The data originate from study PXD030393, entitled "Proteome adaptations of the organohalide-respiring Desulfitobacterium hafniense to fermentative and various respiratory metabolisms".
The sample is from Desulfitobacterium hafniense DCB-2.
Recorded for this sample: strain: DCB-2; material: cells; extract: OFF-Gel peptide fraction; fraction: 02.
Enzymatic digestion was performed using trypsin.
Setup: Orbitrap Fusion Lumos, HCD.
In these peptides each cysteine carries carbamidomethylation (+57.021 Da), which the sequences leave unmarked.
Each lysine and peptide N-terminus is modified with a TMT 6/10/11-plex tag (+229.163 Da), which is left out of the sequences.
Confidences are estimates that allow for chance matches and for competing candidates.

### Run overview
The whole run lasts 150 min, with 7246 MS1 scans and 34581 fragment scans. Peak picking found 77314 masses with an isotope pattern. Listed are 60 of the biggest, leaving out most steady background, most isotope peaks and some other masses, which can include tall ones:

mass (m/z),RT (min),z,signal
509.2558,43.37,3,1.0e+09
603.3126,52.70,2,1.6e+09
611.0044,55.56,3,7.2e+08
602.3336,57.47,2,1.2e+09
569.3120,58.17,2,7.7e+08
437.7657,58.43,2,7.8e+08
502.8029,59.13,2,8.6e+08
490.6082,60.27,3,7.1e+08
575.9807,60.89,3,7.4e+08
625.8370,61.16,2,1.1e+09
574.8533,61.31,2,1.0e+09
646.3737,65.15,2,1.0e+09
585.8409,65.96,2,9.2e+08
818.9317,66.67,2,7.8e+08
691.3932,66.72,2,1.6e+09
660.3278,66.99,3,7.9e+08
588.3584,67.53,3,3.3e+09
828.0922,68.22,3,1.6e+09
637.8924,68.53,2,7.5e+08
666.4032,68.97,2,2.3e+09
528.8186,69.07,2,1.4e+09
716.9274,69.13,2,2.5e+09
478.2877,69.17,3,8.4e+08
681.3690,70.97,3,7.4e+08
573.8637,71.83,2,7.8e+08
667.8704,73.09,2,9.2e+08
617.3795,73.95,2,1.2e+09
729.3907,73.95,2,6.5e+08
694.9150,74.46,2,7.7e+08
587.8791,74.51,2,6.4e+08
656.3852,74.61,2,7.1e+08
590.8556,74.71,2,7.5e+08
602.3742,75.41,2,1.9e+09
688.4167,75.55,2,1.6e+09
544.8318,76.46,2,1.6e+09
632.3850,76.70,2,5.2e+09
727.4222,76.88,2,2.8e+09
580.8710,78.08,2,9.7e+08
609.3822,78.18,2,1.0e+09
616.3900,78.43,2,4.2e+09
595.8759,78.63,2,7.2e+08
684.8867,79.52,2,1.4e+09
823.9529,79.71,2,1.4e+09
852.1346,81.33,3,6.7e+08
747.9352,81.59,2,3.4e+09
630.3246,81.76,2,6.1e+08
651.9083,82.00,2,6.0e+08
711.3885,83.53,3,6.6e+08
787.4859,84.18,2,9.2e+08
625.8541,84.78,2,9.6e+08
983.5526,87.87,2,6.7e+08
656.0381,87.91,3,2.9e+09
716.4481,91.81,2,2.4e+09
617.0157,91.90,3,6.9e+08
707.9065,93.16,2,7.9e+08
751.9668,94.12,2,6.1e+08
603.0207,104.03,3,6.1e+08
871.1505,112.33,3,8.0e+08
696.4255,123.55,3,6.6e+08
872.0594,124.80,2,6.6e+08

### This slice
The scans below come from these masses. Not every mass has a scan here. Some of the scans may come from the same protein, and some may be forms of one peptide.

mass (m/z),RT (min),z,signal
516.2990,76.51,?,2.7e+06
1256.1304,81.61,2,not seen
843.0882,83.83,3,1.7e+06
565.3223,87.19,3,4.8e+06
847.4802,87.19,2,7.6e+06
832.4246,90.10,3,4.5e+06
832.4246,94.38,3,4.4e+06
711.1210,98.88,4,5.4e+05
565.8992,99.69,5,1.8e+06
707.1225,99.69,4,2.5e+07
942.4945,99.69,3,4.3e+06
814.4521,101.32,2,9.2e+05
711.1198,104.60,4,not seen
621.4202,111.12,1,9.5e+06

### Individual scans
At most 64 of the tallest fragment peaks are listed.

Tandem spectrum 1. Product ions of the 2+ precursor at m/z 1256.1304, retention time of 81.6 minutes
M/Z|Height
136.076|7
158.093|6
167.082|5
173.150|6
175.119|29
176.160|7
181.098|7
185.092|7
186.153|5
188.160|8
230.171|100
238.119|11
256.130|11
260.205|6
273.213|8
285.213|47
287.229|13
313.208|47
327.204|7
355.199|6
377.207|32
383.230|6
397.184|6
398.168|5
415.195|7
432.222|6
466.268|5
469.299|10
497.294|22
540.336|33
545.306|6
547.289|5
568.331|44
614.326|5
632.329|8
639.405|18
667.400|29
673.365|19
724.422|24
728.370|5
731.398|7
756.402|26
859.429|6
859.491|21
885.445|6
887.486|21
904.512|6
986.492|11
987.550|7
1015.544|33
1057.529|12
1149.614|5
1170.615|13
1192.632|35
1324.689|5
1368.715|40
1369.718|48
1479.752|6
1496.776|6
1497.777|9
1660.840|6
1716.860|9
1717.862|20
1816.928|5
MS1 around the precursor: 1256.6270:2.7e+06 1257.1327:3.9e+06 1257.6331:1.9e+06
Peak annotations:
- 136.08: imm(Y)
- 158.09: y1-17
- 175.12: y1
- 230.17: intact tag
- 377.21: b1
- 415.20: y3-17
- 432.22: y3
- 497.29: b3-64
- 545.31: y4
- 568.33: b4-64
- 632.33: b4
- 667.40: b5-64
- 673.37: y6
- 724.42: b6-64
- 731.40: b5
- 756.40: y7-64
- 885.45: y8-64
- 887.49: b7-64
- 986.49: y9-64
- 1015.54: b8-64
- 1057.53: y10-64
- 1170.62: y11-64
- 1368.72: y13-64
- 1369.72: y13-64 iso1
- 1496.78: y14-64
- 1497.78: y14-64 iso1
- 1716.86: y16-64
Plausible peptides:
* M[Oxidation]PSAVGYQPTLATEM[Oxidation]GALQER - 90%
Protein: ATP synthase subunit beta (atpD, B8FZ34)

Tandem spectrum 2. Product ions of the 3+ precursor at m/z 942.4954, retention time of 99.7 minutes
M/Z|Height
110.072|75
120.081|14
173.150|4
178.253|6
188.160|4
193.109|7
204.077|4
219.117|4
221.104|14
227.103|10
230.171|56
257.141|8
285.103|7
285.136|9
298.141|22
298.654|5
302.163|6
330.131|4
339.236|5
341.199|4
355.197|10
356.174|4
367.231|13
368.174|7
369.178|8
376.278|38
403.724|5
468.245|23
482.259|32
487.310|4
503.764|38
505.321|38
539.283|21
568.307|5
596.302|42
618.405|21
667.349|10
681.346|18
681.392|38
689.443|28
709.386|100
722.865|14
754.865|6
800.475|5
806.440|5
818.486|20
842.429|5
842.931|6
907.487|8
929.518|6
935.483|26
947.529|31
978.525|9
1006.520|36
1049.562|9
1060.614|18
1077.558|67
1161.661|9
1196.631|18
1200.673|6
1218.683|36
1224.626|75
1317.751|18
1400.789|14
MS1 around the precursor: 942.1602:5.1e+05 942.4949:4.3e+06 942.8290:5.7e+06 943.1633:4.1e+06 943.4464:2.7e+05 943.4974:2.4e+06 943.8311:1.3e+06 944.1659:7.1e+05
Peak annotations:
- 110.07: imm(H)
- 120.08: imm(F)
- 227.10: int. PE
- 230.17: intact tag
- 257.14: int. FH-28
- 285.10: int. HM[Oxidation]
- 285.14: int. FH
- 298.14: int. PEA
- 298.65: b3^2
- 330.13: int. EEA
- 339.24: a1
- 355.20: b4^2
- 356.17: int. AFH
- 367.23: b1
- 369.18: int. PEAA
- 376.28: y1
- 403.72: b5^2
- 468.25: b6^2
- 482.26: b2
- 487.31: y2-18
- 503.76: b7^2
- 505.32: y2
- 539.28: b8^2
- 568.31: a3
- 596.30: b3
- 618.41: y3
- 681.35: b10^2
- 681.39: a4
- 689.44: y4
- 709.39: b4
- 754.87: b11^2
- 800.48: y5-18
- 806.44: b5
- 818.49: y5
- 907.49: a6
- 929.52: y6-18
- 935.48: b6
- 947.53: y6
- 978.53: a7
- 1006.52: b7
- 1049.56: a8
- 1060.61: y7
- 1077.56: b8
- 1161.66: y8
- 1196.63: a9
- 1200.67: y9-18
- 1218.68: y9
- 1224.63: b9
- 1317.75: y10
- 1400.79: y11-64
Plausible peptides:
* HDNLPEAAFHM[Oxidation]VGTIEEAIEK - 99%
Protein: ATP synthase subunit beta (atpD, B8FZ34)

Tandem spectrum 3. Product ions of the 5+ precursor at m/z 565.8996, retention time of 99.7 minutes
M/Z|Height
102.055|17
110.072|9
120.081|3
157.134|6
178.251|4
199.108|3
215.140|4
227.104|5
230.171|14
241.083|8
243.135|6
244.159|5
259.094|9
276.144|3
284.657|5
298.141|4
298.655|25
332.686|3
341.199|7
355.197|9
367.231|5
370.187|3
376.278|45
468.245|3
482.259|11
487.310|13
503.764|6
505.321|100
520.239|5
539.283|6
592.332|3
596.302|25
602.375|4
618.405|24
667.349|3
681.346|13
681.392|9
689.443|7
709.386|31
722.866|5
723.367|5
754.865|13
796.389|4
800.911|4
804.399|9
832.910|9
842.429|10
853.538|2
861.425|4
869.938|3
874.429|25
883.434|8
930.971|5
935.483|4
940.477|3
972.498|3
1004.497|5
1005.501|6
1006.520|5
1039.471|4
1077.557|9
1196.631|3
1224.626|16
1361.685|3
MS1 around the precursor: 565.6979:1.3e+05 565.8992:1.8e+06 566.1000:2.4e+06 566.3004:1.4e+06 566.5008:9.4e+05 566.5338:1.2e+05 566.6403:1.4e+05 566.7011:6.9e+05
The same neutral mass as scan 2, at another charge and at about the same time. Shared peaks include that scan's b8^2, b9, b10^2, b11^2, y1, y2, y3 and y4.
Peak annotations:
- 102.06: imm(E)
- 110.07: imm(H)
- 120.08: imm(F)
- 199.11: int. PE-28
- 215.14: int. TI
- 227.10: int. PE
- 230.17: intact tag
- 241.08: int. EE-18
- 243.14: int. IE
- 244.16: y2-18^2
- 259.09: int. EE
- 298.14: int. PEA
- 298.66: b3^2
- 355.20: b4^2
- 367.23: b1
- 376.28: y1
- 468.25: b6^2
- 482.26: b2
- 487.31: y2-18
- 503.76: b7^2
- 505.32: y2
- 539.28: b8^2
- 596.30: b3
- 618.41: y3
- 681.35: b10^2
- 681.39: a4
- 689.44: y4
- 709.39: b4
- 754.87: b11^2
- 804.40: b12^2
- 832.91: b13^2
- 874.43: b14-18^2
- 883.43: b14^2
- 930.97: b15-18^2
- 935.48: b6
- 1004.50: b16^2
- 1006.52: b7
- 1077.56: b8
- 1196.63: a9
- 1224.63: b9
- 1361.69: b10
Plausible peptides:
* HDNLPEAAFHM[Oxidation]VGTIEEAIEK - 99%
Protein: ATP synthase subunit beta (atpD, B8FZ34)

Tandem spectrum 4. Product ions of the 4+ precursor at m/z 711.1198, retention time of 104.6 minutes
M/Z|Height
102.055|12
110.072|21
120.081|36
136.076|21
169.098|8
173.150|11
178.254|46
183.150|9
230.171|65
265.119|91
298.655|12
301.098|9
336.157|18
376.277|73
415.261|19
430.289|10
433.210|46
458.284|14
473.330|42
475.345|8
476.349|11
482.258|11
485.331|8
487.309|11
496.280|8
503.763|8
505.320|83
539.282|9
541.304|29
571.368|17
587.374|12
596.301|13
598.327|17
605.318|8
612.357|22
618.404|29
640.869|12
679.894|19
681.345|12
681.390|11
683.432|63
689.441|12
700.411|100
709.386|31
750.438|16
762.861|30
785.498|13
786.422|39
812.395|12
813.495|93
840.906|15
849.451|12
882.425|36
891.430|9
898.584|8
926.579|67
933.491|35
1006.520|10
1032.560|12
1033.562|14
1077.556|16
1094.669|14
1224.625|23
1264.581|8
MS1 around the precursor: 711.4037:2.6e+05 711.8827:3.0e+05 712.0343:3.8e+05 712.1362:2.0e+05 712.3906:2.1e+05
Against scan 2, this peptide measures about 15.99 Da heavier. The peaks in common include that scan's b8, b8^2, b9, b10^2, y1, y2, y3 and y4. Shifted by that mass, divided by the ion's charge: scan 2's b11^2 to 762.86.
Peak annotations:
- 102.06: imm(E)
- 110.07: imm(H)
- 120.08: imm(F)
- 230.17: intact tag
- 298.66: b3^2
- 376.28: y1
- 482.26: b2
- 487.31: y2-18
- 503.76: b7^2
- 505.32: y2
- 539.28: b8^2
- 596.30: b3
- 618.40: y3
- 681.35: b10^2
- 681.39: a4
- 689.44: y4
- 709.39: b4
- 762.86: b11^2
- 812.40: b12^2
- 840.91: b13^2
- 882.43: b14-18^2
- 891.43: b14^2
- 1006.52: b7
- 1077.56: b8
- 1224.63: b9
Plausible peptides:
* HDNLPEAAFHM[Dioxidation]VGTIEEAIEK - 90%
Protein: ATP synthase subunit beta (atpD, B8FZ34)

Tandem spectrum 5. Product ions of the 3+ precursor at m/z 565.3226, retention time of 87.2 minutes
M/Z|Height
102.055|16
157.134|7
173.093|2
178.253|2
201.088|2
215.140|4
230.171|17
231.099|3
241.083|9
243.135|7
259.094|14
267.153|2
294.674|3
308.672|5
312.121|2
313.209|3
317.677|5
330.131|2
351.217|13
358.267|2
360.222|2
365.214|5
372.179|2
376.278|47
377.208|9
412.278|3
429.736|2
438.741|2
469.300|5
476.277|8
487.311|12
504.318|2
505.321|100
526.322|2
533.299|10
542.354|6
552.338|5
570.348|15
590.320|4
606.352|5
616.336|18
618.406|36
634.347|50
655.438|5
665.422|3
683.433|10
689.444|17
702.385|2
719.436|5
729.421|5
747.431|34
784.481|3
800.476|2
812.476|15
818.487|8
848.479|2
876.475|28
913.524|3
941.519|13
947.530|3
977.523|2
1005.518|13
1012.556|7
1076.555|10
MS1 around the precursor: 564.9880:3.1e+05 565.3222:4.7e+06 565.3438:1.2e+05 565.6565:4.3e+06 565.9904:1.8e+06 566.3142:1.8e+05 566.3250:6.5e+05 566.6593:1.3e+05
Relative to scan 3, this peptide measures about 1131.52 Da lighter. The peaks in common include scan 3's y1, y2, y3 and y4.
Peak annotations:
- 102.06: imm(E)
- 173.09: int. EA-28
- 201.09: int. EA
- 215.14: int. TI
- 230.17: intact tag
- 231.10: int. EE-28
- 241.08: int. EE-18
- 243.14: int. IE
- 259.09: int. EE
- 312.12: int. EEA-18
- 330.13: int. EEA
- 358.27: y1-18
- 372.18: int. IEE
- 376.28: y1
- 377.21: b1
- 412.28: b2-64
- 469.30: b3-64
- 476.28: b2
- 487.31: y2-18
- 505.32: y2
- 533.30: b3
- 570.35: b4-64
- 606.35: a4
- 616.34: b4-18
- 618.41: y3
- 634.35: b4
- 683.43: b5-64
- 689.44: y4
- 719.44: a5
- 729.42: b5-18
- 747.43: b5
- 800.48: y5-18
- 812.48: b6-64
- 818.49: y5
- 848.48: a6
- 876.48: b6
- 941.52: b7-64
- 947.53: y6
- 977.52: a7
- 1005.52: b7
- 1012.56: b8-64
- 1076.56: b8
Plausible peptides:
* M[Oxidation]VGTIEEAIEK - 99%
Protein: ATP synthase subunit beta (atpD, B8FZ34)

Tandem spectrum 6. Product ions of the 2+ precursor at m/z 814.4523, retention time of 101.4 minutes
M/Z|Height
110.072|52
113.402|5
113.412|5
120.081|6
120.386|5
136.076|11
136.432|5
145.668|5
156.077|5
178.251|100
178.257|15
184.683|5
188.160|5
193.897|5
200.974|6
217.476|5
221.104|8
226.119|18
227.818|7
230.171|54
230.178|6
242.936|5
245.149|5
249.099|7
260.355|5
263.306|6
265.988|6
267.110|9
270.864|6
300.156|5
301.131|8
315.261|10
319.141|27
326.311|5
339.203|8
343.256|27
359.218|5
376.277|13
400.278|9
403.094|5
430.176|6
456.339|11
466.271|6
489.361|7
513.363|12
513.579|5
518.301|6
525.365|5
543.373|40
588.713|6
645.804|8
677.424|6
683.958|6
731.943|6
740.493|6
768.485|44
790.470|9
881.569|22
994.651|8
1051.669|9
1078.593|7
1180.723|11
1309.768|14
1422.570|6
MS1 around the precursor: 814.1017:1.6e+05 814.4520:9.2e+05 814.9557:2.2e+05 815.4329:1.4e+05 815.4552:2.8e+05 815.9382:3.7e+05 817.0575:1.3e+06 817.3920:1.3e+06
Peak annotations:
- 110.07: imm(H)
- 136.08: imm(Y)
- 230.17: intact tag
- 300.16: int. LGE
- 301.13: y2-18
- 315.26: a1
- 319.14: y2
- 339.20: int. PQI
- 343.26: b1
- 430.18: y3-18
- 456.34: b2
- 525.37: b3-18
- 543.37: b3
- 740.49: a5
- 768.49: b5
- 881.57: b6
- 994.65: b7
- 1051.67: b8
- 1180.72: b9
- 1309.77: b10
Plausible peptides:
* ILSPQILGEEHY - 50%
* ILSPQIIGEEHY - 50%
Protein: ATP synthase subunit beta (atpD, B8FZ34)

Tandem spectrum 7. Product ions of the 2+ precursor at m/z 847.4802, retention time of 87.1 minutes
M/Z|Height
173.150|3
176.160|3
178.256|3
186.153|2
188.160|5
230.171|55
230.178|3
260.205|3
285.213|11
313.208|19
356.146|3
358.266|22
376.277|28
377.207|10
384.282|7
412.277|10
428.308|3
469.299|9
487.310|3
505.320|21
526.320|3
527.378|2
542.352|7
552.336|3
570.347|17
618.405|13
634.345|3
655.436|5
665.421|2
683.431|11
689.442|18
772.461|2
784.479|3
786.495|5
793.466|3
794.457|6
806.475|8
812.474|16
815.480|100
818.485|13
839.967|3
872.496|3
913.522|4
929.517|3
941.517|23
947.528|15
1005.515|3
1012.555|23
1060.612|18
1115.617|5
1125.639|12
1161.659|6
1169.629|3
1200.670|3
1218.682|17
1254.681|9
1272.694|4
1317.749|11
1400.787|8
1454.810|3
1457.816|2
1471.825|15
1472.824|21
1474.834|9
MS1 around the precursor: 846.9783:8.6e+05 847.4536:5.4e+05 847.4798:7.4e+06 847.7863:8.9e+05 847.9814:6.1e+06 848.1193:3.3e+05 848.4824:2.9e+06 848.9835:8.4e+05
The same neutral mass as scan 5, at another charge and at about the same time. The peaks in common include that scan's b4, b7, y1, y2, y3, y4, y5 and y6.
Peak annotations:
- 230.17: intact tag
- 358.27: y1-18
- 376.28: y1
- 377.21: b1
- 412.28: b2-64
- 469.30: b3-64
- 487.31: y2-18
- 505.32: y2
- 570.35: b4-64
- 618.41: y3
- 634.35: b4
- 683.43: b5-64
- 689.44: y4
- 812.47: b6-64
- 815.48: prec-64^2
- 818.49: y5
- 929.52: y6-18
- 941.52: b7-64
- 947.53: y6
- 1005.52: b7
- 1012.56: b8-64
- 1060.61: y7
- 1125.64: b9-64
- 1161.66: y8
- 1200.67: y9-18
- 1218.68: y9
- 1254.68: b10-64
- 1317.75: y10
Plausible peptides:
* M[Oxidation]VGTIEEAIEK - 99%
Protein: ATP synthase subunit beta (atpD, B8FZ34)

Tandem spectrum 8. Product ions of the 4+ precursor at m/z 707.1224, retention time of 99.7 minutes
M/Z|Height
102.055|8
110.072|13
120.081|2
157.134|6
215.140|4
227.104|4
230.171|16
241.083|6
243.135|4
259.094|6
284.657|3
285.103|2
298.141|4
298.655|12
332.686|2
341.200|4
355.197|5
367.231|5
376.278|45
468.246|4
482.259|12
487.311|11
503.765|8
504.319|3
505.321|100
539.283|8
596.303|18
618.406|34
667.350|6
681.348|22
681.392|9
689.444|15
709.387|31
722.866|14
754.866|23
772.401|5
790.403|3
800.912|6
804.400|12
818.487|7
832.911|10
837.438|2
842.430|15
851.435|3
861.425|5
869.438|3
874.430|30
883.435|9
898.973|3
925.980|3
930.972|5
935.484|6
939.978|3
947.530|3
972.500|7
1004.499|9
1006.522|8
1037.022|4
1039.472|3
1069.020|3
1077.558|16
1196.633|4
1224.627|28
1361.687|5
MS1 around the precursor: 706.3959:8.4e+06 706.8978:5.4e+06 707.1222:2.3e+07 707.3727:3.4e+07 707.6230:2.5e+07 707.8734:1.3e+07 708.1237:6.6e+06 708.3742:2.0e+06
The same neutral mass as scan 3, in a different charge state and at about the same time. Recurring here: that scan's b12^2, b13^2, b14^2, b16^2, y1, y2, y3 and y4.
Peak annotations:
- 102.06: imm(E)
- 110.07: imm(H)
- 120.08: imm(F)
- 215.14: int. TI
- 227.10: int. PE
- 230.17: intact tag
- 241.08: int. EE-18
- 243.14: int. IE
- 259.09: int. EE
- 285.10: int. HM[Oxidation]
- 298.14: int. PEA
- 298.66: b3^2
- 355.20: b4^2
- 367.23: b1
- 376.28: y1
- 468.25: b6^2
- 482.26: b2
- 487.31: y2-18
- 503.77: b7^2
- 505.32: y2
- 539.28: b8^2
- 596.30: b3
- 618.41: y3
- 681.35: b10^2
- 681.39: a4
- 689.44: y4
- 709.39: b4
- 754.87: b11^2
- 804.40: b12^2
- 818.49: y5
- 832.91: b13^2
- 874.43: b14-18^2
- 883.44: b14^2
- 930.97: b15-18^2
- 935.48: b6
- 939.98: b15^2
- 947.53: y6
- 1004.50: b16^2
- 1006.52: b7
- 1069.02: b17^2
- 1077.56: b8
- 1196.63: a9
- 1224.63: b9
- 1361.69: b10
Plausible peptides:
* HDNLPEAAFHM[Oxidation]VGTIEEAIEK - 99%
Protein: ATP synthase subunit beta (atpD, B8FZ34)

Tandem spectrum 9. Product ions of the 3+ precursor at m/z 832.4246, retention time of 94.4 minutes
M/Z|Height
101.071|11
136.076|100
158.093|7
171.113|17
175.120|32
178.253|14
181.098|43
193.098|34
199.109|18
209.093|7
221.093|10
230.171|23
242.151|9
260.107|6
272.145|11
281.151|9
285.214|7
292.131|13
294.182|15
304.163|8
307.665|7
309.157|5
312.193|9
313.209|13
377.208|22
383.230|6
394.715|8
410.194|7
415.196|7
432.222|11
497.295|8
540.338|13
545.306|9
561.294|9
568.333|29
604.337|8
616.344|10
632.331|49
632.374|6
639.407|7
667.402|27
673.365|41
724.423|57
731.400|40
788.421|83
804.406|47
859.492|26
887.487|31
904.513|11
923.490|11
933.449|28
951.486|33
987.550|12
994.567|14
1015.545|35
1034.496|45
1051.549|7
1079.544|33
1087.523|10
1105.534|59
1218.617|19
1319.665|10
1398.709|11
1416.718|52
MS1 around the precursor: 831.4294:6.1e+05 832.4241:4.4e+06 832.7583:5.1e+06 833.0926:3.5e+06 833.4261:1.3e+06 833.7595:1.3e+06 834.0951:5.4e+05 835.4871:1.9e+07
Compared with scan 1, the neutral mass is about 15.99 Da lighter. Recurring here: scan 1's b1, b4, b5, y1, y3, y4 and y6.
Peak annotations:
- 101.07: imm(Q)
- 136.08: imm(Y)
- 158.09: y1-17
- 171.11: int. AV
- 175.12: y1
- 181.10: int. PT-18
- 193.10: int. GY-28
- 199.11: int. PT
- 221.09: int. GY
- 230.17: intact tag
- 242.15: int. LQ
- 260.11: int. MGA
- 292.13: int. YQ
- 294.18: int. PTL-18
- 304.16: y2
- 312.19: int. PTL
- 377.21: b1
- 383.23: int. PTLA
- 415.20: y3-17
- 432.22: y3
- 497.30: b3-64
- 545.31: y4
- 561.29: b3
- 568.33: b4-64
- 604.34: a4
- 616.34: y5
- 632.33: b4
- 667.40: b5-64
- 673.37: y6
- 724.42: b6-64
- 731.40: b5
- 788.42: b6
- 804.41: y7
- 887.49: b7-64
- 923.49: a7
- 933.45: y8
- 951.49: b7
- 1015.55: b8-64
- 1034.50: y9
- 1051.55: a8
- 1079.54: b8
- 1087.52: y10-18
- 1105.53: y10
- 1218.62: y11
- 1319.67: y12
- 1398.71: y13-18
- 1416.72: y13
Plausible peptides:
* M[Oxidation]PSAVGYQPTLATEMGALQER - 99%
Protein: ATP synthase subunit beta (atpD, B8FZ34)

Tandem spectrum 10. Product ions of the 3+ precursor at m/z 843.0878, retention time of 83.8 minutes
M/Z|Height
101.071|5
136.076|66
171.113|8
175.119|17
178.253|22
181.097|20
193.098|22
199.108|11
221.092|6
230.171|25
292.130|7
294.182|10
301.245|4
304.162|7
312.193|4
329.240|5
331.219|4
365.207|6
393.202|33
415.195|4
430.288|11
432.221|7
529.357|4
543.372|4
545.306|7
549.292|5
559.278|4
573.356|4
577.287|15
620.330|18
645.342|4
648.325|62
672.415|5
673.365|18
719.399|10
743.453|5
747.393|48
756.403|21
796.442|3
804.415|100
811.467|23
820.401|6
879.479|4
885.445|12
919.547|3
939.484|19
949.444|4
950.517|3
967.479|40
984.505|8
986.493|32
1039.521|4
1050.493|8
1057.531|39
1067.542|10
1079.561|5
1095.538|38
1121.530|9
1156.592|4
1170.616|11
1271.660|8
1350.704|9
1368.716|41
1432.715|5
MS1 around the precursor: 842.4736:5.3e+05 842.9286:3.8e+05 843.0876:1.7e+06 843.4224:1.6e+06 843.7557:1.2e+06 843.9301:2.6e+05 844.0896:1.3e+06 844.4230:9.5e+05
Relative to scan 1, this peptide measures about 16.00 Da heavier. The peaks in common include scan 1's y1, y3, y4 and y6. Moved by the same mass: scan 1's b1 to 393.20, b4 to 648.33, b5 to 747.39.
Peak annotations:
- 101.07: imm(Q)
- 136.08: imm(Y)
- 171.11: int. AV
- 175.12: y1
- 181.10: int. PT-18
- 193.10: int. GY-28
- 199.11: int. PT
- 221.09: int. GY
- 230.17: intact tag
- 292.13: int. YQ
- 294.18: int. PTL-18
- 304.16: y2
- 312.19: int. PTL
- 365.21: a1
- 393.20: b1
- 415.20: y3-17
- 432.22: y3
- 545.31: y4
- 549.29: a3
- 559.28: b3-18
- 577.29: b3
- 620.33: a4
- 648.33: b4
- 673.37: y6
- 719.40: a5
- 747.39: b5
- 756.40: y7-64
- 804.42: b6
- 820.40: y7
- 885.45: y8-64
- 939.48: a7
- 949.44: y8
- 967.48: b7
- 986.49: y9-64
- 1050.49: y9
- 1057.53: y10-64
- 1067.54: a8
- 1095.54: b8
- 1121.53: y10
- 1170.62: y11-64
- 1271.66: y12-64
- 1368.72: y13-64
- 1432.72: y13
Plausible peptides:
* M[Dioxidation]PSAVGYQPTLATEM[Oxidation]GALQER - 90%
Protein: ATP synthase subunit beta (atpD, B8FZ34)

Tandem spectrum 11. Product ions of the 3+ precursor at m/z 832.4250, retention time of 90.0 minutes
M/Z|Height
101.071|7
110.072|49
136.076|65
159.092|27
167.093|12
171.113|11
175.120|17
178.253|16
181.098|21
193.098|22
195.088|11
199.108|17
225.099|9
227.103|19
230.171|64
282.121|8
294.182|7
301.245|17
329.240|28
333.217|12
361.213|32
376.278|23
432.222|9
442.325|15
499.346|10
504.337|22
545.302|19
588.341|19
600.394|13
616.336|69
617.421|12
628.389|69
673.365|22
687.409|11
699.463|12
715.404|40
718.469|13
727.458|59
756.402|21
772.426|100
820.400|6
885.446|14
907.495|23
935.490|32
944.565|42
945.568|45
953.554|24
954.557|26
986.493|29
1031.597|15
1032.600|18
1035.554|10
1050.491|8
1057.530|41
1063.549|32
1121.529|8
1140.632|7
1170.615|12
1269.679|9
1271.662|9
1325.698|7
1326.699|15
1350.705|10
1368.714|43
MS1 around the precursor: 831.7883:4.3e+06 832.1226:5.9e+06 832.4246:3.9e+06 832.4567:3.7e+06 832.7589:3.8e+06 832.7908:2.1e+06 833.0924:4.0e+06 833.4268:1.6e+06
Same precursor as scan 9, but 4 min earlier. A modification may sit on another residue here, which would move the fragments between the two sites. Recurring here: scan 9's y1, y3 and y6.
Peak annotations:
- 101.07: imm(Q)
- 136.08: imm(Y)
- 175.12: y1
- 230.17: intact tag
- 333.22: a1
- 361.21: b1
- 432.22: y3
- 545.30: b3
- 588.34: a4
- 616.34: b4
- 673.37: y6
- 687.41: a5
- 715.40: b5
- 756.40: y7-64
- 772.43: b6
- 820.40: y7
- 885.45: y8-64
- 907.50: a7
- 935.49: b7
- 986.49: y9-64
- 1035.55: a8
- 1050.49: y9
- 1057.53: y10-64
- 1063.55: b8
- 1121.53: y10
- 1170.62: y11-64
- 1271.66: y12-64
- 1368.71: y13-64
Plausible peptides:
* MPSAVGYQPTLATEM[Oxidation]GALQER - 98%
Protein: ATP synthase subunit beta (atpD, B8FZ34)

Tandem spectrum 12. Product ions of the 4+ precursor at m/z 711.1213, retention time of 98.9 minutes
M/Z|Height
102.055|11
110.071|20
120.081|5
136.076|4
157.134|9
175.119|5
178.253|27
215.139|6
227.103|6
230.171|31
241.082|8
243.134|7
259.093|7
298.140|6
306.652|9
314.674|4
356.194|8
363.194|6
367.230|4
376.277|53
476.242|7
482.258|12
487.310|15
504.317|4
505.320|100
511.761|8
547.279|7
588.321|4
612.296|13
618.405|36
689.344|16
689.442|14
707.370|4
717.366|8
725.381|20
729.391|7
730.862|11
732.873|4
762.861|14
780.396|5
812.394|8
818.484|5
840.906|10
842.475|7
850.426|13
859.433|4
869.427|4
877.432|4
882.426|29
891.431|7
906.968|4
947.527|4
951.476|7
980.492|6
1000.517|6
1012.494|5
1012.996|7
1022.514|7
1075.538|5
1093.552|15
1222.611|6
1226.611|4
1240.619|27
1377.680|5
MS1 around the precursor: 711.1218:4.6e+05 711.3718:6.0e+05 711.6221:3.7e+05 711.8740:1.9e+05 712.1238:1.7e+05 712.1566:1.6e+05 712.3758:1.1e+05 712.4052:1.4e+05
Peak annotations: none made
Plausible peptides: not identified

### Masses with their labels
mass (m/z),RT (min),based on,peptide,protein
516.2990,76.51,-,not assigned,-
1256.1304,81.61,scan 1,M[Oxidation]PSAVGYQPTLATEM[Oxidation]GALQER,atpD
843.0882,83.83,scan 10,M[Dioxidation]PSAVGYQPTLATEM[Oxidation]GALQER,atpD
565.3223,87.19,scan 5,M[Oxidation]VGTIEEAIEK,atpD
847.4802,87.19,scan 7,M[Oxidation]VGTIEEAIEK,atpD
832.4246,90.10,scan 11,MPSAVGYQPTLATEM[Oxidation]GALQER,atpD
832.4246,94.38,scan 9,M[Oxidation]PSAVGYQPTLATEMGALQER,atpD
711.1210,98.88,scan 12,not assigned,-
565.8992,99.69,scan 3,HDNLPEAAFHM[Oxidation]VGTIEEAIEK,atpD
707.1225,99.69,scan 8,HDNLPEAAFHM[Oxidation]VGTIEEAIEK,atpD
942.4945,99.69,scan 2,HDNLPEAAFHM[Oxidation]VGTIEEAIEK,atpD
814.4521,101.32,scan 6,ILSPQILGEEHY (I or L uncertain),atpD
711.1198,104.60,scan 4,HDNLPEAAFHM[Dioxidation]VGTIEEAIEK,atpD
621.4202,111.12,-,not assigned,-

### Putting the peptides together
- Scans 1, 2, 3, 4, 5, 6, 7, 8, 9, 10 and 11: 4 peptides of ATP synthase subunit beta (atpD, B8FZ34). These scans cover residues 265-285, 347-358 and 439-459 of its 465 residues.